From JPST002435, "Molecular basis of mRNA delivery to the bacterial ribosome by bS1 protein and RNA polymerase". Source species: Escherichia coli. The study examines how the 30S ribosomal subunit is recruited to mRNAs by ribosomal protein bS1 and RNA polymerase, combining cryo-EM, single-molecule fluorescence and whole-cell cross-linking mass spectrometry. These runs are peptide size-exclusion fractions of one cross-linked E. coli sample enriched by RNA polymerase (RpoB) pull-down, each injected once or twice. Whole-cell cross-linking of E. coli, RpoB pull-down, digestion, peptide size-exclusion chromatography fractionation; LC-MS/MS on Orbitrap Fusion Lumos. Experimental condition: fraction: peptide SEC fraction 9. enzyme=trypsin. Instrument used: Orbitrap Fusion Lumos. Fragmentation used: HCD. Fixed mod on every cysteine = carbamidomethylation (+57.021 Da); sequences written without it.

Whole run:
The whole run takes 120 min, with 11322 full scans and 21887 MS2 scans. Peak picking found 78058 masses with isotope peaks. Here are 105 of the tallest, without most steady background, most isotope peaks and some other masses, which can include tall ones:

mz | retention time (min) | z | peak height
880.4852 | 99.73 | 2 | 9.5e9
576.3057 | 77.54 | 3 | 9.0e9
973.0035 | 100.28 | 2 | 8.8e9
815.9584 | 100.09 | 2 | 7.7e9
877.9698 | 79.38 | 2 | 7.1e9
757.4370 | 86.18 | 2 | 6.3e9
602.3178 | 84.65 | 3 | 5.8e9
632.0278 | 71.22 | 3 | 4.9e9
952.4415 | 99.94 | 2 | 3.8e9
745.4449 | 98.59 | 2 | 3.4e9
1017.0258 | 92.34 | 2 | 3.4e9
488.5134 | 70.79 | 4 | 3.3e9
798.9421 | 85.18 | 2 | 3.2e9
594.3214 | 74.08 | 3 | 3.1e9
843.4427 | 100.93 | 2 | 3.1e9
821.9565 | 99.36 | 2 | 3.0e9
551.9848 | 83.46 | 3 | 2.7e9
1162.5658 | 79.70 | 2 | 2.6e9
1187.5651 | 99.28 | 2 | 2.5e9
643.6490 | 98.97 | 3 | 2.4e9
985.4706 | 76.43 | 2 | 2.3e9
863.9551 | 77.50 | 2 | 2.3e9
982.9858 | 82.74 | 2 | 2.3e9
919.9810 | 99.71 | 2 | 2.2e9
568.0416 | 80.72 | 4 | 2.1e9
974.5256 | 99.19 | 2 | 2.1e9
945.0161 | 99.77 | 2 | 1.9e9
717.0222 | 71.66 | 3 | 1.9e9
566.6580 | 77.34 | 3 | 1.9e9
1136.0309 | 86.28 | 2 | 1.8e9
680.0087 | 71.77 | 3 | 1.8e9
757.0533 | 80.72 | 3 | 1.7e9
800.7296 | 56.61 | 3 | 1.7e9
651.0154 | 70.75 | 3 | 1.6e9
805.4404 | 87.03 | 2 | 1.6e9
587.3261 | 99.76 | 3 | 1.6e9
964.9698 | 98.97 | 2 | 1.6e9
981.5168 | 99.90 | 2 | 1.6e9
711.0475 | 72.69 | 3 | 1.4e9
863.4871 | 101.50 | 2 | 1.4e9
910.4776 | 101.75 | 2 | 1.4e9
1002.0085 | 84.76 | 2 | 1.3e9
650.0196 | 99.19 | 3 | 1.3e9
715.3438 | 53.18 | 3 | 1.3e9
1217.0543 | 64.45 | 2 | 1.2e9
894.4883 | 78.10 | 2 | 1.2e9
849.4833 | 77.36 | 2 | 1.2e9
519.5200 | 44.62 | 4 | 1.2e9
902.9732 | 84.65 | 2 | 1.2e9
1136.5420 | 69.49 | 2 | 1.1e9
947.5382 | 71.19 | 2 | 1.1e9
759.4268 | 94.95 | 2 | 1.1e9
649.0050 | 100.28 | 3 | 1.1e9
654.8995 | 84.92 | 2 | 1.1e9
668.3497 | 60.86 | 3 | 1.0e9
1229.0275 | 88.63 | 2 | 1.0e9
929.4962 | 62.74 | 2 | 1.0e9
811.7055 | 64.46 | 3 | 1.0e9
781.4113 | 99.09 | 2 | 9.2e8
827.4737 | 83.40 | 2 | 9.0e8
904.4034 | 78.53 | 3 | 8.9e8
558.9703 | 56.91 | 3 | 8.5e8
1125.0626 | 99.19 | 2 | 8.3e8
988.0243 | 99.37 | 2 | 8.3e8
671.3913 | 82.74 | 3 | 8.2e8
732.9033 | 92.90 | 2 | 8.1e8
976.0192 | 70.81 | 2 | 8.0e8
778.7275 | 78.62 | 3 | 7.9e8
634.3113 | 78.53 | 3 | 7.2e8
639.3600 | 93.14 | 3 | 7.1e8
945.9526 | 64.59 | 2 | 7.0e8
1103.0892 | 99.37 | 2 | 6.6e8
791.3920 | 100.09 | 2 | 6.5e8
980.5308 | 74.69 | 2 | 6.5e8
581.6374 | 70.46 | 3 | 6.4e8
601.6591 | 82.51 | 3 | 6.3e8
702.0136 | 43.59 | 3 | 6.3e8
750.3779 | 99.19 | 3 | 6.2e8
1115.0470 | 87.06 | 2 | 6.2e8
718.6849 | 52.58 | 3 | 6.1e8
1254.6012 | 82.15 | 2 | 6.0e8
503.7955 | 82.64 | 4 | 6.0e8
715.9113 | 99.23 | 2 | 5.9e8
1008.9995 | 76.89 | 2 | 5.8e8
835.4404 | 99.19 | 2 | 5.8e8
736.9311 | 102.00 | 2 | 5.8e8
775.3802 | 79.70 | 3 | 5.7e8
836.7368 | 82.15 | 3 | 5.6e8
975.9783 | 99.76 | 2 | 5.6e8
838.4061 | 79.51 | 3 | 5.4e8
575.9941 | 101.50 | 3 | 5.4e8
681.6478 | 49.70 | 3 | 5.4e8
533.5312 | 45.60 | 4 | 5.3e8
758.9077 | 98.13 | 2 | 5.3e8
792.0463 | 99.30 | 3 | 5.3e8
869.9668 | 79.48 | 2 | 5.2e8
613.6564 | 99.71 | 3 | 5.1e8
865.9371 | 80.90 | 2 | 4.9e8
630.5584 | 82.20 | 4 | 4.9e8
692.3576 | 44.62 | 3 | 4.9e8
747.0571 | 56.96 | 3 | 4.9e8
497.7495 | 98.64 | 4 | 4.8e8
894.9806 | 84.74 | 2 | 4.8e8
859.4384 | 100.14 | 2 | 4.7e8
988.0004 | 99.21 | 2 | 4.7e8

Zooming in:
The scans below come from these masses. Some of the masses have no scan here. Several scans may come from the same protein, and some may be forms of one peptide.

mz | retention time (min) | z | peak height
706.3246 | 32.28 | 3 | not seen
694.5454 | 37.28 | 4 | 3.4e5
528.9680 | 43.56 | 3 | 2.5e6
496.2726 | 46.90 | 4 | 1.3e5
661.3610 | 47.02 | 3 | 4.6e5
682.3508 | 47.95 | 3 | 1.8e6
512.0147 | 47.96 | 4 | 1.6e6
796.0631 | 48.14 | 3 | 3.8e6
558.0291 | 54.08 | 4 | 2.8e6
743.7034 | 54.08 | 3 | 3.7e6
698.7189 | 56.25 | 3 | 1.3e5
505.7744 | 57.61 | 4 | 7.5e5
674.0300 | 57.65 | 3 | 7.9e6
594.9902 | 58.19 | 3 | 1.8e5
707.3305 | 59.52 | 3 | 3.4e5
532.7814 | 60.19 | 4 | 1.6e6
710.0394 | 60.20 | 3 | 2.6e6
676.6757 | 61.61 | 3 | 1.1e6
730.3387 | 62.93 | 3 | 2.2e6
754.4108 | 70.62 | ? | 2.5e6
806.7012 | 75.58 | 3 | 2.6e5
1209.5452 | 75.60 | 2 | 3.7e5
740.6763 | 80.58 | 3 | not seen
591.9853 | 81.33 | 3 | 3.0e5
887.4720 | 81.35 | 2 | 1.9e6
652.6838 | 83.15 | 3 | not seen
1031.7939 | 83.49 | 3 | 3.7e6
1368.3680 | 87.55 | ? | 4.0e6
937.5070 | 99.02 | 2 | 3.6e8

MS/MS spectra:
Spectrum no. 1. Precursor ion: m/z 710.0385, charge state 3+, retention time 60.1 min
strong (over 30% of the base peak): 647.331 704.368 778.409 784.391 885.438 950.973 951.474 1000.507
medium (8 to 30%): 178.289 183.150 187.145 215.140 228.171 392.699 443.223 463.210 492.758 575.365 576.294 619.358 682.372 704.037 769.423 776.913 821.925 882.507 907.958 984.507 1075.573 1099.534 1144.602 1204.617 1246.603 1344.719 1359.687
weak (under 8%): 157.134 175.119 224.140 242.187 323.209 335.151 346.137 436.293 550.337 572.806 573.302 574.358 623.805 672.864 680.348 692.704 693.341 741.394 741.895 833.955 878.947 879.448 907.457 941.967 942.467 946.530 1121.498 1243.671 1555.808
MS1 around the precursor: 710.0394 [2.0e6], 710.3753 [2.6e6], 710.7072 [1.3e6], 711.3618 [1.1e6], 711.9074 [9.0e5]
Sequence: KVSGNSPVIFDVTHALQCR
Probability: 99%
Lower-ranked matches: none close
Protein: 2-dehydro-3-deoxyphosphooctonate aldolase (kdsA, Q8XDE7)
Peak labels:
  175.119 y1 +R
  335.151 y2 +C
  463.210 y3 +Q
  576.294 y4 +L
  647.331 y5 +A
  784.391 y6 +H
  392.699 y6²⁺
  885.438 y7 +T
  443.223 y7²⁺
  984.507 y8 +V
  492.758 y8²⁺
  1099.534 y9 +D
  1246.603 y10 +F
  623.805 y10²⁺
  1359.687 y11 +I
  680.348 y11²⁺
  1555.808 y13 +PV
  778.409 y13²⁺
  821.925 y14²⁺ +S
  878.947 y15²⁺ +N
  907.457 y16²⁺ +G
  950.973 y17²⁺ +S
  1000.507 y18²⁺ +V
  228.171 b2 +KV
  573.302 b6
  769.423 b8 +PV
  882.507 b9 +I
  1144.602 b11 +FD
  572.806 b11²⁺
  1243.671 b12 +V
  1344.719 b13 +T
  672.864 b13²⁺
  741.394 b14²⁺ +H
  776.913 b15²⁺ +A
  941.967 y17-H2O²⁺
  942.467 y17-NH3²⁺
  704.037 precursor-H2O³⁺
  704.368 precursor-NH3³⁺
  346.137 int(SGNS)
  741.895 b14²⁺ iso1
  879.448 y15²⁺ iso1
  907.958 y16²⁺ iso1
  951.474 y17²⁺ iso1

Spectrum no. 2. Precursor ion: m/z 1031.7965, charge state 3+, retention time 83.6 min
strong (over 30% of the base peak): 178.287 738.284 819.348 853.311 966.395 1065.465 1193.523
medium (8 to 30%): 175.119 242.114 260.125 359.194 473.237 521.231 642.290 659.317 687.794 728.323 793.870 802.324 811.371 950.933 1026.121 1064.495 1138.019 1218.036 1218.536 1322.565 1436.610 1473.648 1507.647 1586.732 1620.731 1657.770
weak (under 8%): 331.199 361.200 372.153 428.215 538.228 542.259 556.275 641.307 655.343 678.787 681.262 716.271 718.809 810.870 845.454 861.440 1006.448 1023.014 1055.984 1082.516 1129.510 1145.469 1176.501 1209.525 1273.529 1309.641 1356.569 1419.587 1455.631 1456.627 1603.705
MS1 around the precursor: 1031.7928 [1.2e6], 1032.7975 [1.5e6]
Sequence: TSAVNWCPNDQTVLANEQVIDGCCWR
Probability: 99%
Lower-ranked matches: none close
Protein: Leucine--tRNA ligase (leuS, P07813)
Peak labels:
  175.119 y1 +R
  361.200 y2 +W
  521.231 y3 +C
  681.262 y4 +C
  738.284 y5 +G
  853.311 y6 +D
  966.395 y7 +I
  1065.465 y8 +V
  1193.523 y9 +Q
  1322.565 y10 +E
  1436.610 y11 +N
  718.809 y11²⁺
  1507.647 y12 +A
  1620.731 y13 +L
  810.870 y13²⁺
  1138.019 y19²⁺
  1218.036 y20²⁺ +C
  260.125 b3 +TSA
  359.194 b4 +V
  473.237 b5 +N
  659.317 b6 +W
  819.348 b7 +C
  1145.469 b10 +PND
  1273.529 b11 +Q
  1473.648 b13 +TV
  1586.732 b14 +L
  1657.770 b15 +A
  1176.501 y9-NH3
  1419.587 y11-NH3
  1603.705 y13-NH3
  1129.510 y19-NH3²⁺
  1209.525 y20-NH3²⁺
  242.114 b3-H2O
  641.307 b6-H2O
  642.290 b6-NH3
  802.324 b7-NH3
  1356.569 b12-H2O
  1455.631 b13-H2O
  1456.627 b13-NH3
  331.199 a4
  1026.121 precursor-NH3³⁺
  372.153 int(NEQ)
  428.215 int(LANE)
  811.371 y13²⁺ iso1
  1218.536 y20²⁺ iso1

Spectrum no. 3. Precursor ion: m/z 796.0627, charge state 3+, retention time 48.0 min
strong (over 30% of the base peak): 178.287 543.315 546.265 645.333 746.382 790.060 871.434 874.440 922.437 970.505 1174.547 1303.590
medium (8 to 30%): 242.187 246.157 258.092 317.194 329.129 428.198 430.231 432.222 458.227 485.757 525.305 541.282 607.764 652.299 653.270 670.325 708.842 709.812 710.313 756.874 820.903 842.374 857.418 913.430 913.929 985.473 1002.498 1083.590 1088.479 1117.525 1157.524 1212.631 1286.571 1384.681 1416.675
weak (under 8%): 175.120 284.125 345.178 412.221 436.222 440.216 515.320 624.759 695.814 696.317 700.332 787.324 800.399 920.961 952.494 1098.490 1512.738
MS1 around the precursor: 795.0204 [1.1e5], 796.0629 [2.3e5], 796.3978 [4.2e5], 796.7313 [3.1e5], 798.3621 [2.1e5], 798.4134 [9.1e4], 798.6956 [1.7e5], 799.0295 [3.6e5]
Sequence: LKDSVPCAVIEGDQQTVNDAAR
Probability: 99%
Lower-ranked matches: none close
Protein: Hydrogenase maturation factor HypB (hypB, P0AAN3)
Peak labels:
  175.120 y1 +R
  246.157 y2 +A
  317.194 y3 +A
  432.222 y4 +D
  546.265 y5 +N
  645.333 y6 +V
  746.382 y7 +T
  874.440 y8 +Q
  1002.498 y9 +Q
  1117.525 y10 +D
  1174.547 y11 +G
  1303.590 y12 +E
  652.299 y12²⁺
  1416.675 y13 +I
  708.842 y13²⁺
  922.437 y17²⁺
  242.187 b2 +LK
  543.315 b5 +DSV
  800.399 b7 +PC
  871.434 b8 +A
  436.222 b8²⁺
  970.505 b9 +V
  485.757 b9²⁺
  1083.590 b10 +I
  1212.631 b11 +E
  1384.681 b13 +GD
  1512.738 b14 +Q
  756.874 b14²⁺
  820.903 b15²⁺ +Q
  920.961 b17²⁺ +TV
  857.418 y8-NH3
  985.473 y9-NH3
  1157.524 y11-NH3
  1286.571 y12-NH3
  700.332 y13-NH3²⁺
  913.430 y17-H2O²⁺
  913.929 y17-NH3²⁺
  525.305 b5-H2O
  952.494 b9-H2O
  515.320 a5
  790.060 precursor-H2O³⁺
  258.092 int(PC)
  329.129 int(PCA)
  428.198 int(VPCA)
  430.231 int(KDSV)
  541.282 int(PCAVI)
  670.325 int(PCAVIE)

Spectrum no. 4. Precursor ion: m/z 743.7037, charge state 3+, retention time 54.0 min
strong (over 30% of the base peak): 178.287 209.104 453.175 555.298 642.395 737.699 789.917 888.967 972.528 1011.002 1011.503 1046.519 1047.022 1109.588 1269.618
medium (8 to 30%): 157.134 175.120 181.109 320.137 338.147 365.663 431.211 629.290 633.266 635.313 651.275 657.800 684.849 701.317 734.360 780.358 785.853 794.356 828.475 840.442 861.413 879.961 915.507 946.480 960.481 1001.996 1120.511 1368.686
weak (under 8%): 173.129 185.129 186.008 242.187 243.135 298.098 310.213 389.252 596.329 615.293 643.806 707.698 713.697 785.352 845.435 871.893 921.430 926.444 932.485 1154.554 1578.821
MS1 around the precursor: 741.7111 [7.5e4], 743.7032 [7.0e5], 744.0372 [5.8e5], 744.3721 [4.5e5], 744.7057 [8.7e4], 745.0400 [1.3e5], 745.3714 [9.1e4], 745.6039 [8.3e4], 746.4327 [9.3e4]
Sequence: HAEDPTPLVCHGSWPGVITR
Probability: 99%
Lower-ranked matches: none close
Protein: dITP/XTP pyrophosphatase (rdgB, P52061)
Peak labels:
  175.120 y1 +R
  389.252 y3 +IT
  642.395 y6 +PGV
  828.475 y7 +W
  915.507 y8 +S
  972.528 y9 +G
  1109.588 y10 +H
  555.298 y10²⁺
  1269.618 y11 +C
  635.313 y11²⁺
  1368.686 y12 +V
  684.849 y12²⁺
  1578.821 y14 +PL
  789.917 y14²⁺
  840.442 y15²⁺ +T
  888.967 y16²⁺ +P
  946.480 y17²⁺ +D
  1011.002 y18²⁺ +E
  1046.519 y19²⁺ +A
  209.104 b2 +HA
  338.147 b3 +E
  453.175 b4 +D
  651.275 b6 +PT
  861.413 b8 +PL
  431.211 b8²⁺
  960.481 b9 +V
  1120.511 b10 +C
  629.290 b11²⁺ +H
  657.800 b12²⁺ +G
  701.317 b13²⁺ +S
  794.356 b14²⁺ +W
  879.961 y16-H2O²⁺
  1001.996 y18-H2O²⁺
  320.137 b3-H2O
  633.266 b6-H2O
  365.663 b7-H2O²⁺
  785.352 b14-H2O²⁺
  181.109 a2
  932.485 a9
  737.699 precursor-H2O³⁺
  298.098 int(CH)
  310.213 int(PLV)
  785.853 b14-H2O²⁺ iso1
  1011.503 y18²⁺ iso1
  1047.022 y19²⁺ iso1

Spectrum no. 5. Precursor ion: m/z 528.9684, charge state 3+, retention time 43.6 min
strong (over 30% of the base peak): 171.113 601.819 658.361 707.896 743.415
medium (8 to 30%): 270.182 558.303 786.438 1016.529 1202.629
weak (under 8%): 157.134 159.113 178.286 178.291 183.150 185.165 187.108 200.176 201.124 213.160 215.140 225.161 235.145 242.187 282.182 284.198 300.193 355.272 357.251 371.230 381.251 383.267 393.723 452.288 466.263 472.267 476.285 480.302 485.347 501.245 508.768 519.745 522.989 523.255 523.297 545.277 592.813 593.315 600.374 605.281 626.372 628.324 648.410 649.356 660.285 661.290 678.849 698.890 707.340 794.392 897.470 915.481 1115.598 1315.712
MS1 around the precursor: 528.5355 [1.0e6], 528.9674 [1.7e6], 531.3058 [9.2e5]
Sequence: VAVLSVTEGEDKPLK
Probability: 99%
Lower-ranked matches: none close
Protein: Hydrogenase maturation factor HypB (hypB, P0AAN3)
Peak labels:
  357.251 y3 +PLK
  485.347 y4 +K
  600.374 y5 +D
  786.438 y7 +GE
  393.723 y7²⁺
  915.481 y8 +E
  1016.529 y9 +T
  508.768 y9²⁺
  1115.598 y10 +V
  558.303 y10²⁺
  1202.629 y11 +S
  601.819 y11²⁺
  1315.712 y12 +L
  658.361 y12²⁺
  707.896 y13²⁺ +V
  472.267 y13³⁺
  743.415 y14²⁺ +A
  171.113 b2 +VA
  270.182 b3 +V
  383.267 b4 +L
  897.470 y8-H2O
  592.813 y11-H2O²⁺
  649.356 y12-H2O²⁺
  698.890 y13-H2O²⁺
  452.288 b5-H2O
  242.187 a3
  355.272 a4
  523.297 precursor-NH3³⁺
  159.113 int(SV-CO)
  185.165 int(VL-CO)
  187.108 int(SV)
  201.124 int(LS)
  213.160 int(VL)
  282.182 int(VLS-H2O)
  284.198 int(AVL)
  300.193 int(VLS)
  371.230 int(AVLS)
  593.315 y11-H2O²⁺ iso1

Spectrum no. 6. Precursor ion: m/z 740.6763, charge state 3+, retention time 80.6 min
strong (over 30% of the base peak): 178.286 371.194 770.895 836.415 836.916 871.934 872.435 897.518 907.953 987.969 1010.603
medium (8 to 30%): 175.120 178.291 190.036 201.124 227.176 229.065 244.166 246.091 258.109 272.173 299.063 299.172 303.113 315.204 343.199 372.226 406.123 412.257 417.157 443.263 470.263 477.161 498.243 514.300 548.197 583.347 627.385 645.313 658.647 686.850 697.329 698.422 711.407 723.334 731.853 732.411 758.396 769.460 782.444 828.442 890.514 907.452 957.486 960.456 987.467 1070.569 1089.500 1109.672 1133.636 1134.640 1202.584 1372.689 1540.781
Sequence: MNCAAMPAGLLESDLFGHER isolated at M+1
Probability: 99%
Lower-ranked matches: none close
Protein: Formate hydrogenlyase transcriptional activator FhlA (fhlA, P19323)
Peak labels:
  175.120 y1 +R
  498.243 y4 +GHE
  645.313 y5 +F
  758.396 y6 +L
  960.456 y8 +SD
  1089.500 y9 +E
  1202.584 y10 +L
  1372.689 y12 +GL
  686.850 y12²⁺
  1540.781 y14 +PA
  770.895 y14²⁺
  836.415 y15²⁺ +M
  871.934 y16²⁺ +A
  907.452 y17²⁺ +A
  987.467 y18²⁺ +C
  658.647 y18³⁺
  246.091 b2 +MN
  406.123 b3 +C
  477.161 b4 +A
  548.197 b5 +A
  229.065 b2-NH3
  303.113 int(CAA)
  417.157 int(NCAA)
  836.916 y15²⁺ iso1
  872.435 y16²⁺ iso1
  907.953 y17²⁺ iso1
  987.969 y18²⁺ iso1

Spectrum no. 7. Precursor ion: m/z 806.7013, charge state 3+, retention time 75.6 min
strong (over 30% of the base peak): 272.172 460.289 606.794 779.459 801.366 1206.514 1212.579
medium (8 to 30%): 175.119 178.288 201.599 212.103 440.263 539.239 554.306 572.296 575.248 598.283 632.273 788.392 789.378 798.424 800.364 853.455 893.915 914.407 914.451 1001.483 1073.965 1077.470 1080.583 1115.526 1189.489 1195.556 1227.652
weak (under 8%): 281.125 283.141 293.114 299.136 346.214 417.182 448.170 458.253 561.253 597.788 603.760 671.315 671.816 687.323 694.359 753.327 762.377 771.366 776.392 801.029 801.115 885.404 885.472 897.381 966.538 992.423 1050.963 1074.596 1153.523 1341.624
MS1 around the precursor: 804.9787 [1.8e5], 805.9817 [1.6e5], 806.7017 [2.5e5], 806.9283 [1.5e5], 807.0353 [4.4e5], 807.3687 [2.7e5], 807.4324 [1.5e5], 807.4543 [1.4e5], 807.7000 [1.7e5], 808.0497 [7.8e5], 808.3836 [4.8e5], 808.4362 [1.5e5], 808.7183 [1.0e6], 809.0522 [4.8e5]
Sequence: MGIDTNPANYEPNSINDNWPR
Probability: 99%
Lower-ranked matches: none close
Protein: Catalase HPII (katE, P21179)
Peak labels:
  175.119 y1 +R
  272.172 y2 +P
  458.253 y3 +W
  572.296 y4 +N
  687.323 y5 +D
  801.366 y6 +N
  914.451 y7 +I
  1001.483 y8 +S
  1115.526 y9 +N
  1212.579 y10 +P
  606.794 y10²⁺
  1341.624 y11 +E
  671.315 y11²⁺
  893.915 y15²⁺
  417.182 b4
  632.273 b6 +TN
  800.364 b8 +PA
  914.407 b9 +N
  1077.470 b10 +Y
  1206.514 b11 +E
  1195.556 y10-NH3
  597.788 y10-H2O²⁺
  598.283 y10-NH3²⁺
  885.404 y15-NH3²⁺
  897.381 b9-NH3
  1189.489 b11-NH3
  801.029 precursor-NH3³⁺
  212.103 int(NP)
  281.125 int(PNS-H2O)
  283.141 int(NPA)
  293.114 int(YE)
  299.136 int(PNS)
  575.248 int(PANYE)
  671.816 y11²⁺ iso1

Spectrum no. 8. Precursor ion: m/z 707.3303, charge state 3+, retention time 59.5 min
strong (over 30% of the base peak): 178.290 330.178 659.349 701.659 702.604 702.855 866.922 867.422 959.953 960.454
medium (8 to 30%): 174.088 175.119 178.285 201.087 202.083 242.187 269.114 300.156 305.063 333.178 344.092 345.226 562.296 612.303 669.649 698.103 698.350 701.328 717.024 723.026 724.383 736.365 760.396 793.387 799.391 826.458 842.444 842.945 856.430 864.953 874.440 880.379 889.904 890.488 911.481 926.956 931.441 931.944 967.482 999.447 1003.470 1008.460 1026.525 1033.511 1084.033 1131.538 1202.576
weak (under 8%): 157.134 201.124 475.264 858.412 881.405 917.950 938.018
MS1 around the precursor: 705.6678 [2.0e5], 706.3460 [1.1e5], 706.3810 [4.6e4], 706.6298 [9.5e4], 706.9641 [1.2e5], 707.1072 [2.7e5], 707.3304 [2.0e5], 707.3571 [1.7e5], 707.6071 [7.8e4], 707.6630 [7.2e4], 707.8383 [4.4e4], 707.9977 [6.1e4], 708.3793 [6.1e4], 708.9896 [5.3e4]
Sequence: NSGEFNGLDHEAAFNAIADK
Probability: 90%
Lower-ranked matches: none close
Protein: Leucine--tRNA ligase (leuS, P07813)
Peak labels:
  333.178 y3 +ADK
  736.365 y14²⁺
  793.387 y15²⁺ +N
  866.922 y16²⁺ +F
  931.441 y17²⁺ +E
  959.953 y18²⁺ +G
  1003.470 y19²⁺ +S
  202.083 b2 +NS
  760.396 y7-H2O
  858.412 y16-NH3²⁺
  174.088 a2
  701.328 precursor-H2O³⁺
  701.659 precursor-NH3³⁺
  300.156 int(IAD)
  867.422 y16²⁺ iso1
  931.944 y17²⁺ iso1
  960.454 y18²⁺ iso1

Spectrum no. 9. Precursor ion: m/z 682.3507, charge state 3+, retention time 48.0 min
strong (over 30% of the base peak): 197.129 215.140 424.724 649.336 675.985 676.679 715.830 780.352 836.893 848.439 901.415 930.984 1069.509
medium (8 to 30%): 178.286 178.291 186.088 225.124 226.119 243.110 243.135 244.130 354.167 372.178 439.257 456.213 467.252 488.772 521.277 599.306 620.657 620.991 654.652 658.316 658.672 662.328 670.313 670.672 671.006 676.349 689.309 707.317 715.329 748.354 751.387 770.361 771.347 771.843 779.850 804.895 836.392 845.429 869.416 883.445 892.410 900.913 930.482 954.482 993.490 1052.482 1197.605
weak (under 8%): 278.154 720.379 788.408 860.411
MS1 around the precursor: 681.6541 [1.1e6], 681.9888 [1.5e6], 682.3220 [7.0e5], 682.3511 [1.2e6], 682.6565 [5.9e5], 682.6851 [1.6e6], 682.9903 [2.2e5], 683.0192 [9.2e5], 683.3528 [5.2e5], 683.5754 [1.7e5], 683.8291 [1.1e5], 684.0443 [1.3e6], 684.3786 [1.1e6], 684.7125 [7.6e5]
Sequence: ANGLNHYLADKPTVMAAMK
Probability: 99%
Lower-ranked matches: none close
Protein: 7-cyano-7-deazaguanine synthase (queC, P77756)
Peak labels:
  278.154 y2 +MK
  751.387 y7
  848.439 y8 +P
  424.724 y8²⁺
  488.772 y9²⁺ +K
  788.408 y14²⁺
  845.429 y15²⁺ +N
  930.482 y17²⁺ +GL
  620.657 y17³⁺
  658.672 y18³⁺ +N
  186.088 b2 +AN
  243.110 b3 +G
  770.361 b7
  883.445 b8 +L
  954.482 b9 +A
  1069.509 b10 +D
  1197.605 b11 +K
  599.306 b11²⁺
  1052.482 b10-NH3
  804.895 b15-NH3²⁺
  676.349 precursor-H2O³⁺
  676.679 precursor-NH3³⁺
  620.991 y17³⁺ iso1
  930.984 y17²⁺ iso1

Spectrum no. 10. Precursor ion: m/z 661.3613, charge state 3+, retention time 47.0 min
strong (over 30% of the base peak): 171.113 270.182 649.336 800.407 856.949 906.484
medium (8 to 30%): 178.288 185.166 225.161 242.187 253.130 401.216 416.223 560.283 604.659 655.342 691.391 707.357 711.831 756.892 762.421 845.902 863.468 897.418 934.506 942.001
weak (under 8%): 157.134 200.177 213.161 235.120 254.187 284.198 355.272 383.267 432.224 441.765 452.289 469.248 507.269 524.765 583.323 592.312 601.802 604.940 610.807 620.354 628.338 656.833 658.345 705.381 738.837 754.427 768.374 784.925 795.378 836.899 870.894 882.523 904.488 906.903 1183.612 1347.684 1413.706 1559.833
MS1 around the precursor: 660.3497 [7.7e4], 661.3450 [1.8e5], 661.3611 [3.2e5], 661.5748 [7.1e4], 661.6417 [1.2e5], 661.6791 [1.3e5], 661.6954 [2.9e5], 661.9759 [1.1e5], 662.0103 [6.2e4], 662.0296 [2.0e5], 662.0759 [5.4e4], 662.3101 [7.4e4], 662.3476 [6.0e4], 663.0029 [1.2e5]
Relative to scan 5, this peptide measures about 397.18 Da heavier. Shared peaks include that scan's b2, b3 and b4. Shifted by that mass, divided by the ion's charge: that scan's y3 to 754.427 (y6 here), y4 to 882.523 (y7 here), y7 to 1183.612 (y10 here), y7²⁺ to 592.312 (y10²⁺ here), y9 to 1413.706 (y12 here).
Sequence: VAVLSVTEGEDKPLKYPH
Probability: 99%
Lower-ranked matches: none close
Protein: Hydrogenase maturation factor HypB (hypB, P0AAN3)
Peak labels:
  253.130 y2 +PH
  754.427 y6
  882.523 y7 +K
  441.765 y7²⁺
  1183.612 y10 +GED
  592.312 y10²⁺
  656.833 y11²⁺ +E
  1413.706 y12 +T
  707.357 y12²⁺
  756.892 y13²⁺ +V
  800.407 y14²⁺ +S
  856.949 y15²⁺ +L
  906.484 y16²⁺ +V
  604.659 y16³⁺
  942.001 y17²⁺ +A
  628.338 y17³⁺
  171.113 b2 +VA
  270.182 b3 +V
  383.267 b4 +L
  235.120 y2-H2O
  452.289 b5-H2O
  242.187 a3
  355.272 a4
  185.166 int(VL-CO)
  213.161 int(VL)
  284.198 int(AVL)

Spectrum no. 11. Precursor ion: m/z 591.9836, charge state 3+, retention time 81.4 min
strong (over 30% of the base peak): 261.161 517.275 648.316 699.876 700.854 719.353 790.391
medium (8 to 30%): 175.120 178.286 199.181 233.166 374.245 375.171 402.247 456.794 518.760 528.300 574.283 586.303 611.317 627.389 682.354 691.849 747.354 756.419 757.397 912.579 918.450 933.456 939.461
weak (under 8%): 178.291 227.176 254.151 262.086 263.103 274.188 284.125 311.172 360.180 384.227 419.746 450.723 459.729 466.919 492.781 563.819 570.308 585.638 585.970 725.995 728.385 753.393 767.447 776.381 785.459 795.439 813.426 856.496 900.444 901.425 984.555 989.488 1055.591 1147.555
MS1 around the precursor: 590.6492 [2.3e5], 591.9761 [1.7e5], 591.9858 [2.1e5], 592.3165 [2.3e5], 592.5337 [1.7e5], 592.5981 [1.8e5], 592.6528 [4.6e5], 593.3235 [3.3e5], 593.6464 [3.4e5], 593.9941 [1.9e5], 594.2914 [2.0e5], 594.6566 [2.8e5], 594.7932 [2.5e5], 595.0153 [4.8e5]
Sequence: LFLPGVGTAQAAMDQVR
Probability: 99%
Lower-ranked matches: none close
Protein: Imidazole glycerol phosphate synthase subunit HisH (hisH, P58237)
Peak labels:
  175.120 y1 +R
  274.188 y2 +V
  402.247 y3 +Q
  517.275 y4 +D
  648.316 y5 +M
  719.353 y6 +A
  360.180 y6²⁺
  790.391 y7 +A
  918.450 y8 +Q
  459.729 y8²⁺
  989.488 y9 +A
  1147.555 y11 +GT
  574.283 y11²⁺
  700.854 y14²⁺ +PGV
  757.397 y15²⁺ +L
  261.161 b2 +LF
  374.245 b3 +L
  627.389 b6 +PGV
  785.459 b8 +GT
  856.496 b9 +A
  984.555 b10 +Q
  1055.591 b11 +A
  900.444 y8-H2O
  901.425 y8-NH3
  450.723 y8-H2O²⁺
  691.849 y14-H2O²⁺
  767.447 b8-H2O
  233.166 a2
  586.303 precursor-NH3³⁺
  254.151 int(PGV)
  311.172 int(PGVG)

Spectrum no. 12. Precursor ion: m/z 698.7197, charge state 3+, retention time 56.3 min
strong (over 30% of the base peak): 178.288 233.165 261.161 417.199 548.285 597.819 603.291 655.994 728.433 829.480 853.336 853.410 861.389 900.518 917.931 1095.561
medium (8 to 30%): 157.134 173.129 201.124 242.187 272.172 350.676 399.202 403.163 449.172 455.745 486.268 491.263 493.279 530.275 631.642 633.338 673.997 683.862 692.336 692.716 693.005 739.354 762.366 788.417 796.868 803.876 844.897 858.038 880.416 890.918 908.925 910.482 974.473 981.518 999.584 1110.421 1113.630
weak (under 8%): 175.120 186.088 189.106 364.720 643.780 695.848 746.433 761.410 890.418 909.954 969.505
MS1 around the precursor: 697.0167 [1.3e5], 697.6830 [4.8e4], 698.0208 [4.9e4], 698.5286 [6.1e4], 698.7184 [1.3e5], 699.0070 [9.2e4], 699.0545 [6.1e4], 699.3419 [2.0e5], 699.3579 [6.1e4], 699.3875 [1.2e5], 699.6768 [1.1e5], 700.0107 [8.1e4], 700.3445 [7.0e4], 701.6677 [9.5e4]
Sequence: RPDYAPPLANVATPNAVVTK
Probability: 98%
Lower-ranked matches: none close
Protein: Ribosomal RNA small subunit methyltransferase J (rsmJ, P68568)
Peak labels:
  728.433 y7
  364.720 y7²⁺
  829.480 y8 +T
  900.518 y9 +A
  999.584 y10 +V
  1113.630 y11 +N
  746.433 y15²⁺
  603.291 b5
  350.676 b6²⁺ +P
  399.202 b7²⁺ +P
  910.482 b8 +L
  455.745 b8²⁺
  981.518 b9 +A
  491.263 b9²⁺
  1095.561 b10 +N
  548.285 b10²⁺
  597.819 b11²⁺ +V
  633.338 b12²⁺ +A
  683.862 b13²⁺ +T
  692.716 precursor-H2O³⁺
  173.129 int(VT-CO)
  186.088 int(AN)
  201.124 int(VT)
  493.279 int(PPLAN)

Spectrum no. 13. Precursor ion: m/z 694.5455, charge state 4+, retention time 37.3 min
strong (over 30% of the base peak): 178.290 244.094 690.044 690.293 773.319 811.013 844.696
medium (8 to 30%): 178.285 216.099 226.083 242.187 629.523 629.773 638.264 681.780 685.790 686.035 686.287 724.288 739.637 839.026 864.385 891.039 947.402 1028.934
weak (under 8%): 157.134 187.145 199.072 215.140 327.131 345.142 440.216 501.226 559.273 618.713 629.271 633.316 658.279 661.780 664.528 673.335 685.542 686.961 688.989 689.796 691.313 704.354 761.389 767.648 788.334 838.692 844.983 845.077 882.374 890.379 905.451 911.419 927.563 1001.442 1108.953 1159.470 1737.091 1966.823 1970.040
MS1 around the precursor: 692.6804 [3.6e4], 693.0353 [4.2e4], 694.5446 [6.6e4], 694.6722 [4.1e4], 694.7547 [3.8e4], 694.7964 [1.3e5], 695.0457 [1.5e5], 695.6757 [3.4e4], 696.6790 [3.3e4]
Sequence: NETLTCYNGFKGDGCGHCAACNLR
Probability: 99%
Lower-ranked matches: none close
Protein: 7-cyano-7-deazaguanine synthase (queC, P77756)
Peak labels:
  633.316 y5
  704.354 y6 +A
  864.385 y7 +C
  1001.442 y8 +H
  501.226 y8²⁺
  638.264 y11²⁺ +GCG
  724.288 y13²⁺ +GD
  788.334 y14²⁺ +K
  890.379 y16²⁺ +GF
  947.402 y17²⁺ +N
  1028.934 y18²⁺ +Y
  686.287 y18³⁺
  1108.953 y19²⁺ +C
  739.637 y19³⁺
  1159.470 y20²⁺ +T
  773.319 y20³⁺
  811.013 y21³⁺ +L
  844.696 y22³⁺ +T
  244.094 b2 +NE
  345.142 b3 +T
  559.273 b5 +LT
  882.374 b7 +CY
  226.083 b2-H2O
  327.131 b3-H2O
  440.216 b4-H2O
  216.099 a2
  690.044 precursor-H2O⁴⁺
  690.293 precursor-NH3⁴⁺
  187.145 int(TL-CO)
  215.140 int(TL)

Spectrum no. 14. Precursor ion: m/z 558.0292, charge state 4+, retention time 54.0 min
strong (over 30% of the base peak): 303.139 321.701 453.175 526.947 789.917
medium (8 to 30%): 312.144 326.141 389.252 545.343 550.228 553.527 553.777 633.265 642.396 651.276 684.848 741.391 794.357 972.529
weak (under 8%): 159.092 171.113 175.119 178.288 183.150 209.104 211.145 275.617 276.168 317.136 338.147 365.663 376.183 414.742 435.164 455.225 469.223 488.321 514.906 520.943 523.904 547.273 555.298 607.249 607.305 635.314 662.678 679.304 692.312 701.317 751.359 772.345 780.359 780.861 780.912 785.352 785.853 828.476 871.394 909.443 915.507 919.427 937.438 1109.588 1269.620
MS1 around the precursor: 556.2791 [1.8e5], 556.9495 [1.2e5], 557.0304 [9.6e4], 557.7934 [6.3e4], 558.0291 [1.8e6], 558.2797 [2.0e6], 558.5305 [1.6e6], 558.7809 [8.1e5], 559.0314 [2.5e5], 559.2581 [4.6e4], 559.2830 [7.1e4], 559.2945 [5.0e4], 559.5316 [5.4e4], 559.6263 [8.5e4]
Same neutral mass as scan 4, in a different charge state and at about the same time. The peaks in common include scan 4's y8, y9, y10, y10²⁺, y11, y11²⁺, y12²⁺ and y14²⁺.
Sequence: HAEDPTPLVCHGSWPGVITR
Probability: 99%
Lower-ranked matches: none close
Protein: dITP/XTP pyrophosphatase (rdgB, P52061)
Peak labels:
  175.119 y1 +R
  276.168 y2 +T
  389.252 y3 +I
  488.321 y4 +V
  545.343 y5 +G
  642.396 y6 +P
  321.701 y6²⁺
  828.476 y7 +W
  414.742 y7²⁺
  915.507 y8 +S
  972.529 y9 +G
  1109.588 y10 +H
  555.298 y10²⁺
  1269.620 y11 +C
  635.314 y11²⁺
  684.848 y12²⁺ +V
  741.391 y13²⁺ +L
  789.917 y14²⁺ +P
  526.947 y14³⁺
  209.104 b2 +HA
  338.147 b3 +E
  453.175 b4 +D
  550.228 b5 +P
  275.617 b5²⁺
  651.276 b6 +T
  326.141 b6²⁺
  701.317 b13²⁺
  794.357 b14²⁺ +W
  871.394 b16²⁺ +PG
  780.912 y14-H2O²⁺
  435.164 b4-H2O
  633.265 b6-H2O
  317.136 b6-H2O²⁺
  365.663 b7-H2O²⁺
  692.312 b13-H2O²⁺
  785.352 b14-H2O²⁺
  553.527 precursor-H2O⁴⁺
  553.777 precursor-NH3⁴⁺
  183.150 int(PL-CO)
  211.145 int(PL)
  607.305 int(PLVCH)
  159.092 immonium W
  785.853 b14-H2O²⁺ iso1

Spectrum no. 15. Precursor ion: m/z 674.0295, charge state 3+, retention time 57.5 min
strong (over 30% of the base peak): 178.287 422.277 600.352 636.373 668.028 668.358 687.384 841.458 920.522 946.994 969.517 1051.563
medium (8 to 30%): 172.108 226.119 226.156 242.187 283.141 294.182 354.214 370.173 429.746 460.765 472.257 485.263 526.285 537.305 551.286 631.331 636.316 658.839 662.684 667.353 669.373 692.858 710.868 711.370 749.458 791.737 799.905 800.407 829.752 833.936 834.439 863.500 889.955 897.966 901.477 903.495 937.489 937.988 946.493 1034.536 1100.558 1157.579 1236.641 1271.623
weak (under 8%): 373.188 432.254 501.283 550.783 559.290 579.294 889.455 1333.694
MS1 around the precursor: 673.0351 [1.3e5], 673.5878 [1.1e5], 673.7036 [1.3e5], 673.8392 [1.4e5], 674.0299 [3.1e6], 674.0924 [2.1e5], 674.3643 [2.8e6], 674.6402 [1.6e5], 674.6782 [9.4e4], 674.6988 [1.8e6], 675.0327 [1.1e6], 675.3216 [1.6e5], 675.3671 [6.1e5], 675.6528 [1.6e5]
Sequence: KPQFVSPGQMGNIVDKFK
Probability: 99%
Lower-ranked matches: none close
Protein: 2-dehydro-3-deoxyphosphooctonate aldolase (kdsA, Q8XDE7)
Peak labels:
  294.182 y2 +FK
  422.277 y3 +K
  537.305 y4 +D
  636.373 y5 +V
  749.458 y6 +I
  863.500 y7 +N
  432.254 y7²⁺
  920.522 y8 +G
  460.765 y8²⁺
  1051.563 y9 +M
  526.285 y9²⁺
  1236.641 y11 +GQ
  1333.694 y12 +P
  667.353 y12²⁺
  710.868 y13²⁺ +S
  833.936 y15²⁺ +FV
  897.966 y16²⁺ +Q
  946.493 y17²⁺ +P
  631.331 y17³⁺
  226.156 b2 +KP
  354.214 b3 +Q
  501.283 b4 +F
  600.352 b5 +V
  687.384 b6 +S
  841.458 b8 +PG
  969.517 b9 +Q
  485.263 b9²⁺
  1100.558 b10 +M
  550.783 b10²⁺
  1157.579 b11 +G
  579.294 b11²⁺
  1271.623 b12 +N
  636.316 b12²⁺
  692.858 b13²⁺ +I
  799.905 b15²⁺ +VD
  937.489 b17²⁺ +KF
  903.495 y8-NH3
  1034.536 y9-NH3
  658.839 y12-NH3²⁺
  889.455 y16-NH3²⁺
  937.988 y17-NH3²⁺
  669.373 b6-H2O
  668.028 precursor-H2O³⁺
  668.358 precursor-NH3³⁺
  226.119 int(PQ)
  283.141 int(PGQ)
  370.173 int(SPGQ)
  373.188 int(PQF)
  472.257 int(PQFV)
  559.290 int(PQFVS)
  551.286 b10²⁺ iso1
  711.370 y13²⁺ iso1
  800.407 b15²⁺ iso1
  834.439 y15²⁺ iso1
  889.955 y16-NH3²⁺ iso1
  946.994 y17²⁺ iso1

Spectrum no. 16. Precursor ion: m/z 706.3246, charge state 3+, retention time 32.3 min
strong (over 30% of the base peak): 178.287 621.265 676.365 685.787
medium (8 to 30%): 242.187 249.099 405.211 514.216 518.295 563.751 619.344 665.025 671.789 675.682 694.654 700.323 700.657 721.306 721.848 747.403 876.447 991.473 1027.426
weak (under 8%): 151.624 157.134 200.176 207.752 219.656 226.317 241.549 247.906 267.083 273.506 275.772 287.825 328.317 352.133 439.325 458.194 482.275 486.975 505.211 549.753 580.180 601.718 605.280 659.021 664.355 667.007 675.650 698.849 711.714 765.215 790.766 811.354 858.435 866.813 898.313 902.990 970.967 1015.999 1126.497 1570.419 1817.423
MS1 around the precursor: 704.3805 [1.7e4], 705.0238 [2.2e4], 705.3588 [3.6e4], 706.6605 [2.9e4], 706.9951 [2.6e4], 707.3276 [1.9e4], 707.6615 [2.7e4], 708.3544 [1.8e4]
Sequence: (pyro)-QHPAHEQSEVDEAGTLTER
Probability: 99%
Lower-ranked matches: none close
Protein: Formate hydrogenlyase transcriptional activator FhlA (fhlA, P19323)
Peak labels:
  405.211 y3 +TER
  518.295 y4 +L
  619.344 y5 +T
  676.365 y6 +G
  747.403 y7 +A
  876.447 y8 +E
  991.473 y9 +D
  249.099 b2 +(pyro)-QH
  811.354 b7
  1027.426 b9 +SE
  514.216 b9²⁺
  1126.497 b10 +V
  563.751 b10²⁺
  621.265 b11²⁺ +D
  685.787 b12²⁺ +E
  721.306 b13²⁺ +A
  858.435 y8-H2O
  505.211 b9-H2O²⁺
  700.323 precursor-H2O³⁺
  700.657 precursor-NH3³⁺

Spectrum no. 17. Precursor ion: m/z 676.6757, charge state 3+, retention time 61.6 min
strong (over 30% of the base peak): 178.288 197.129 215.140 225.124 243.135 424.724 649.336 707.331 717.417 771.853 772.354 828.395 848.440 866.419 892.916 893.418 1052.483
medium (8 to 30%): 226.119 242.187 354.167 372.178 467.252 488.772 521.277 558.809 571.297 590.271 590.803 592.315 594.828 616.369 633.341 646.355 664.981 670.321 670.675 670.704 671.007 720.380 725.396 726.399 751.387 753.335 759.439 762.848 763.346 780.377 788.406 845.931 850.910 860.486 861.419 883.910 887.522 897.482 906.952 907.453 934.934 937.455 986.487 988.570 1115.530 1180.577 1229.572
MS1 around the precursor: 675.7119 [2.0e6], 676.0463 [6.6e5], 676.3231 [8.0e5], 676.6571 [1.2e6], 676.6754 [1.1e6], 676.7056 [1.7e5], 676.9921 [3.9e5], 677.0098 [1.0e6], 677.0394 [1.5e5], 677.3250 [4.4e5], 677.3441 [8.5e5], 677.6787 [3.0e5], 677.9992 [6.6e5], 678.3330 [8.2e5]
Sequence: AN(-nh3)GLNHYLADKPTVMAAMK
Probability: 20%
Lower-ranked matches: ANGLN(-nh3)HYLADKPTVMAAMK (20%)
Protein: 7-cyano-7-deazaguanine synthase (queC, P77756), if the peptide is right
Peak labels, taking the likeliest candidate:
  751.387 y7
  848.440 y8 +P
  424.724 y8²⁺
  488.772 y9²⁺ +K
  788.406 y14²⁺
  590.271 b6
  753.335 b7 +Y
  866.419 b8 +L
  937.455 b9 +A
  1052.483 b10 +D
  1180.577 b11 +K
  670.675 precursor-H2O³⁺
  671.007 precursor-H2O³⁺ iso1

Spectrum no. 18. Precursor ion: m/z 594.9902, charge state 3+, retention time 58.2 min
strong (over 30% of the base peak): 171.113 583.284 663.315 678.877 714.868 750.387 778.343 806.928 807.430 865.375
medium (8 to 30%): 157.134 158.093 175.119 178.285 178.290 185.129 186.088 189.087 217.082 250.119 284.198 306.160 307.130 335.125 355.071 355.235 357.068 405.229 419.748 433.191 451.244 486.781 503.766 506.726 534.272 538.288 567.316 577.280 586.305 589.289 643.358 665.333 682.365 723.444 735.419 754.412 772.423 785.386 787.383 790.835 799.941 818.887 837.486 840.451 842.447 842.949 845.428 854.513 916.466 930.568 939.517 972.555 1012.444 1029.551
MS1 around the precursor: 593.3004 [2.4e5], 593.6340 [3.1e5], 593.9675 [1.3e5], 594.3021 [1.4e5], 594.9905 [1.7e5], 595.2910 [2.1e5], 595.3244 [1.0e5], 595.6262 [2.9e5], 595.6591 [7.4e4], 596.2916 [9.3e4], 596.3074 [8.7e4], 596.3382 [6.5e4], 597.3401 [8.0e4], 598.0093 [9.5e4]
Sequence: VAIAVDNALAYQEIHR
Probability: 99%
Lower-ranked matches: none close
Protein: Formate hydrogenlyase transcriptional activator FhlA (fhlA, P19323)
Peak labels:
  175.119 y1 +R
  682.365 y5
  845.428 y6 +Y
  916.466 y7 +A
  1029.551 y8 +L
  665.333 y11²⁺ +DNA
  714.868 y12²⁺ +V
  750.387 y13²⁺ +A
  806.928 y14²⁺ +I
  538.288 y14³⁺
  842.447 y15²⁺ +A
  171.113 b2 +VA
  284.198 b3 +I
  355.235 b4 +A
  754.412 b8
  158.093 y1-NH3
  807.430 y14²⁺ iso1
  842.949 y15²⁺ iso1
Probable second peptide in the scan: QKVDLSTFSDEEVMR (3+), giving y2 306.160, y3 405.229, y4 534.272, y5 663.315, b7 772.423, y6 778.343, y7 865.375, y8 1012.444

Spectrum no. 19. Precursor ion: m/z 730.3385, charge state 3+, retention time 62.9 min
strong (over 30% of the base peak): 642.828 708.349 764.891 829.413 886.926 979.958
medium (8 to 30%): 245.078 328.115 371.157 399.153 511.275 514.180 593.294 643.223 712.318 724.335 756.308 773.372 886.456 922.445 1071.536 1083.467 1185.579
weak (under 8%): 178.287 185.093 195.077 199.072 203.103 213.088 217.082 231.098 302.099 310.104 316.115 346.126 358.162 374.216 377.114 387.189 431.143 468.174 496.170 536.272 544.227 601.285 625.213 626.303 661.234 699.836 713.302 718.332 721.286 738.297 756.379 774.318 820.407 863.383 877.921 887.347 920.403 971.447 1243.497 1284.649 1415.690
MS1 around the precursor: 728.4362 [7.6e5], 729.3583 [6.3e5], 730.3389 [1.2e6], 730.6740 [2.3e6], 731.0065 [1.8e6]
Sequence: ETDADEIMVNGQIFDHQAR
Probability: 99%
Lower-ranked matches: none close
Protein: Luciferase-like monooxygenase (yhbW, P0ADV5)
Peak labels:
  374.216 y3 +QAR
  511.275 y4 +H
  626.303 y5 +D
  773.372 y6 +F
  387.189 y6²⁺
  886.456 y7 +I
  1071.536 y9 +GQ
  536.272 y9²⁺
  1185.579 y10 +N
  593.294 y10²⁺
  1284.649 y11 +V
  642.828 y11²⁺
  1415.690 y12 +M
  708.349 y12²⁺
  764.891 y13²⁺ +I
  829.413 y14²⁺ +E
  886.926 y15²⁺ +D
  922.445 y16²⁺ +A
  979.958 y17²⁺ +D
  231.098 b2 +ET
  346.126 b3 +D
  661.234 b6 +ADE
  774.318 b7 +I
  699.836 y12-NH3²⁺
  756.379 y13-NH3²⁺
  820.407 y14-H2O²⁺
  877.921 y15-H2O²⁺
  971.447 y17-NH3²⁺
  213.088 b2-H2O
  328.115 b3-H2O
  399.153 b4-H2O
  514.180 b5-H2O
  643.223 b6-H2O
  756.308 b7-H2O
  887.347 b8-H2O
  203.103 a2
  724.335 precursor-H2O³⁺
  199.072 int(TD-H2O)
  217.082 int(TD)
  245.078 int(DE)
  302.099 int(DAD)
  316.115 int(ADE)
  358.162 int(DEI)
  431.143 int(DADE)

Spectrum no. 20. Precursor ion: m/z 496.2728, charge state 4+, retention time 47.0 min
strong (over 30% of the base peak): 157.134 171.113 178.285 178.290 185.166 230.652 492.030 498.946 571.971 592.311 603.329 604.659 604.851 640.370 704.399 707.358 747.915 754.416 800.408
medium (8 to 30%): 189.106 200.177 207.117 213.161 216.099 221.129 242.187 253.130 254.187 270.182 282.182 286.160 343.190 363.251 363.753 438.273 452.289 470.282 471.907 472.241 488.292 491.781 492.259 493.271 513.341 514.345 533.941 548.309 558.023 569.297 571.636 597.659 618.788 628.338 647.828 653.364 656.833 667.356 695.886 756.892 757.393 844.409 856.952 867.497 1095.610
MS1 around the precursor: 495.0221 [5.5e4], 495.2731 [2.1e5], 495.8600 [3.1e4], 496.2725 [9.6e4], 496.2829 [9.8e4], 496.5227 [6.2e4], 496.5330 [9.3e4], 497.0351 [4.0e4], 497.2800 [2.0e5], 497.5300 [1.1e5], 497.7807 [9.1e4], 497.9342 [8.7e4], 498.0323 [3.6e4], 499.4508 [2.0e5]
Same neutral mass as scan 10, at another charge and at about the same time. Shared peaks include scan 10's y10²⁺, y11²⁺, y12²⁺, y13²⁺, y14²⁺, y15²⁺, y16³⁺ and y17³⁺.
Sequence: VAVLSVTEGEDKPLKYPH
Probability: 99%
Lower-ranked matches: none close
Protein: Hydrogenase maturation factor HypB (hypB, P0AAN3)
Peak labels:
  253.130 y2 +PH
  592.311 y10²⁺
  656.833 y11²⁺ +E
  707.358 y12²⁺ +T
  471.907 y12³⁺
  756.892 y13²⁺ +V
  800.408 y14²⁺ +S
  533.941 y14³⁺
  856.952 y15²⁺ +L
  571.636 y15³⁺
  604.659 y16³⁺ +V
  628.338 y17³⁺ +A
  171.113 b2 +VA
  270.182 b3 +V
  647.828 y11-H2O²⁺
  452.289 b5-H2O
  242.187 a3
  472.241 y12³⁺ iso1
  571.971 y15³⁺ iso1
  757.393 y13²⁺ iso1

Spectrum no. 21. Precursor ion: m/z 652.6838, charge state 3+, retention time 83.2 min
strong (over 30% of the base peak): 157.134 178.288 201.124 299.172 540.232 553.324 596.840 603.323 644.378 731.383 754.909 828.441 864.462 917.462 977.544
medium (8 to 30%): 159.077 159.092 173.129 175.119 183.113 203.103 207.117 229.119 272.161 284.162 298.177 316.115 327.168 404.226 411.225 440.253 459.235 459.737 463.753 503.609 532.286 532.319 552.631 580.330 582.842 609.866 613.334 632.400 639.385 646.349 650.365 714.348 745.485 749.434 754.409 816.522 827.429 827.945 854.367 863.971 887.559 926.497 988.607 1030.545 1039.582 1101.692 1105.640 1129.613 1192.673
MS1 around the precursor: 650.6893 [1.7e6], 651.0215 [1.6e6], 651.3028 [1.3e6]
Sequence: SALADNAAIVLWQAQTQR
Probability: 99%
Lower-ranked matches: none close
Protein: Formate hydrogenlyase transcriptional activator FhlA (fhlA, P19323)
Peak labels:
  175.119 y1 +R
  404.226 y3 +TQ
  532.286 y4 +Q
  603.323 y5 +A
  731.383 y6 +Q
  917.462 y7 +W
  459.235 y7²⁺
  1030.545 y8 +L
  1129.613 y9 +V
  159.077 b2 +SA
  272.161 b3 +L
  714.348 b8
  827.429 b9 +I
  926.497 b10 +V
  1039.582 b11 +L
  613.334 y10-NH3²⁺
  159.092 immonium W
  459.737 y7²⁺ iso1

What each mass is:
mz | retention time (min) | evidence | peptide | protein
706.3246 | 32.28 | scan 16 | (pyro)-QHPAHEQSEVDEAGTLTER | fhlA
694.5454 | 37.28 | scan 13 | NETLTCYNGFKGDGCGHCAACNLR | queC
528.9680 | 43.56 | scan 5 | VAVLSVTEGEDKPLK | hypB
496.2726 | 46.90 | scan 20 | VAVLSVTEGEDKPLKYPH | hypB
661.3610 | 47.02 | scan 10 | VAVLSVTEGEDKPLKYPH | hypB
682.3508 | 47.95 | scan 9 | ANGLNHYLADKPTVMAAMK | queC
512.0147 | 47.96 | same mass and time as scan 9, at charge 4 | ANGLNHYLADKPTVMAAMK | queC
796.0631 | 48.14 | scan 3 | LKDSVPCAVIEGDQQTVNDAAR | hypB
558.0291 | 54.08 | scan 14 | HAEDPTPLVCHGSWPGVITR | rdgB
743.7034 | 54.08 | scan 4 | HAEDPTPLVCHGSWPGVITR | rdgB
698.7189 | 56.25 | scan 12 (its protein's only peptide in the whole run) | RPDYAPPLANVATPNAVVTK | rsmJ (rests on one peptide)
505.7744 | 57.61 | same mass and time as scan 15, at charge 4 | KPQFVSPGQMGNIVDKFK | kdsA
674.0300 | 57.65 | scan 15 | KPQFVSPGQMGNIVDKFK | kdsA
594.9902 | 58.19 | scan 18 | VAIAVDNALAYQEIHR | fhlA
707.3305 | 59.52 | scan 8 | NSGEFNGLDHEAAFNAIADK | leuS
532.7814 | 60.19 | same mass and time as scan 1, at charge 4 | KVSGNSPVIFDVTHALQCR | kdsA
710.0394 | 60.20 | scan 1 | KVSGNSPVIFDVTHALQCR | kdsA
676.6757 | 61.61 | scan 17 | AN(-nh3)GLNHYLADKPTVMAAMK (only a guess) | queC, if the peptide is right
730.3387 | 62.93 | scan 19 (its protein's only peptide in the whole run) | ETDADEIMVNGQIFDHQAR | yhbW (rests on one peptide)
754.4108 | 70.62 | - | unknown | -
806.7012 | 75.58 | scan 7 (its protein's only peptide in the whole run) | MGIDTNPANYEPNSINDNWPR | katE (rests on one peptide)
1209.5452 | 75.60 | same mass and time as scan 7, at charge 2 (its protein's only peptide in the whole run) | MGIDTNPANYEPNSINDNWPR | katE (rests on one peptide)
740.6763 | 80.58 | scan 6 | MNCAAMPAGLLESDLFGHER isolated at M+1 | fhlA
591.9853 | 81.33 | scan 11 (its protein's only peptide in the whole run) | LFLPGVGTAQAAMDQVR | hisH (rests on one peptide)
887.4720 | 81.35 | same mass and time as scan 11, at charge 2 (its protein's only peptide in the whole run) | LFLPGVGTAQAAMDQVR | hisH (rests on one peptide)
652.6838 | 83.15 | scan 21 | SALADNAAIVLWQAQTQR | fhlA
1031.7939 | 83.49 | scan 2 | TSAVNWCPNDQTVLANEQVIDGCCWR | leuS
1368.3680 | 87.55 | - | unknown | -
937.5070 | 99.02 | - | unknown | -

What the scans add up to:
- Scans 1 and 15: 2 peptides of 2-dehydro-3-deoxyphosphooctonate aldolase (kdsA, Q8XDE7). These scans cover residues 139-156 and 189-207 of its 284 residues.
- Scans 2 and 8: 2 peptides of Leucine--tRNA ligase (leuS, P07813). These scans cover residues 153-178 and 383-402 of its 860 residues.
- Scans 3, 5, 10 and 20: 3 peptides of Hydrogenase maturation factor HypB (hypB, P0AAN3). These scans cover residues 128-149 and 210-227 of its 290 residues.
- Scans 6, 16, 18 and 21: 4 peptides of Formate hydrogenlyase transcriptional activator FhlA (fhlA, P19323). These scans cover residues 41-58, 246-264, 340-355 and 436-455 of its 692 residues.
- Scans 9 and 13: 2 peptides of 7-cyano-7-deazaguanine synthase (queC, P77756). These scans cover residues 183-225 of its 231 residues. Scan 17 may belong here too.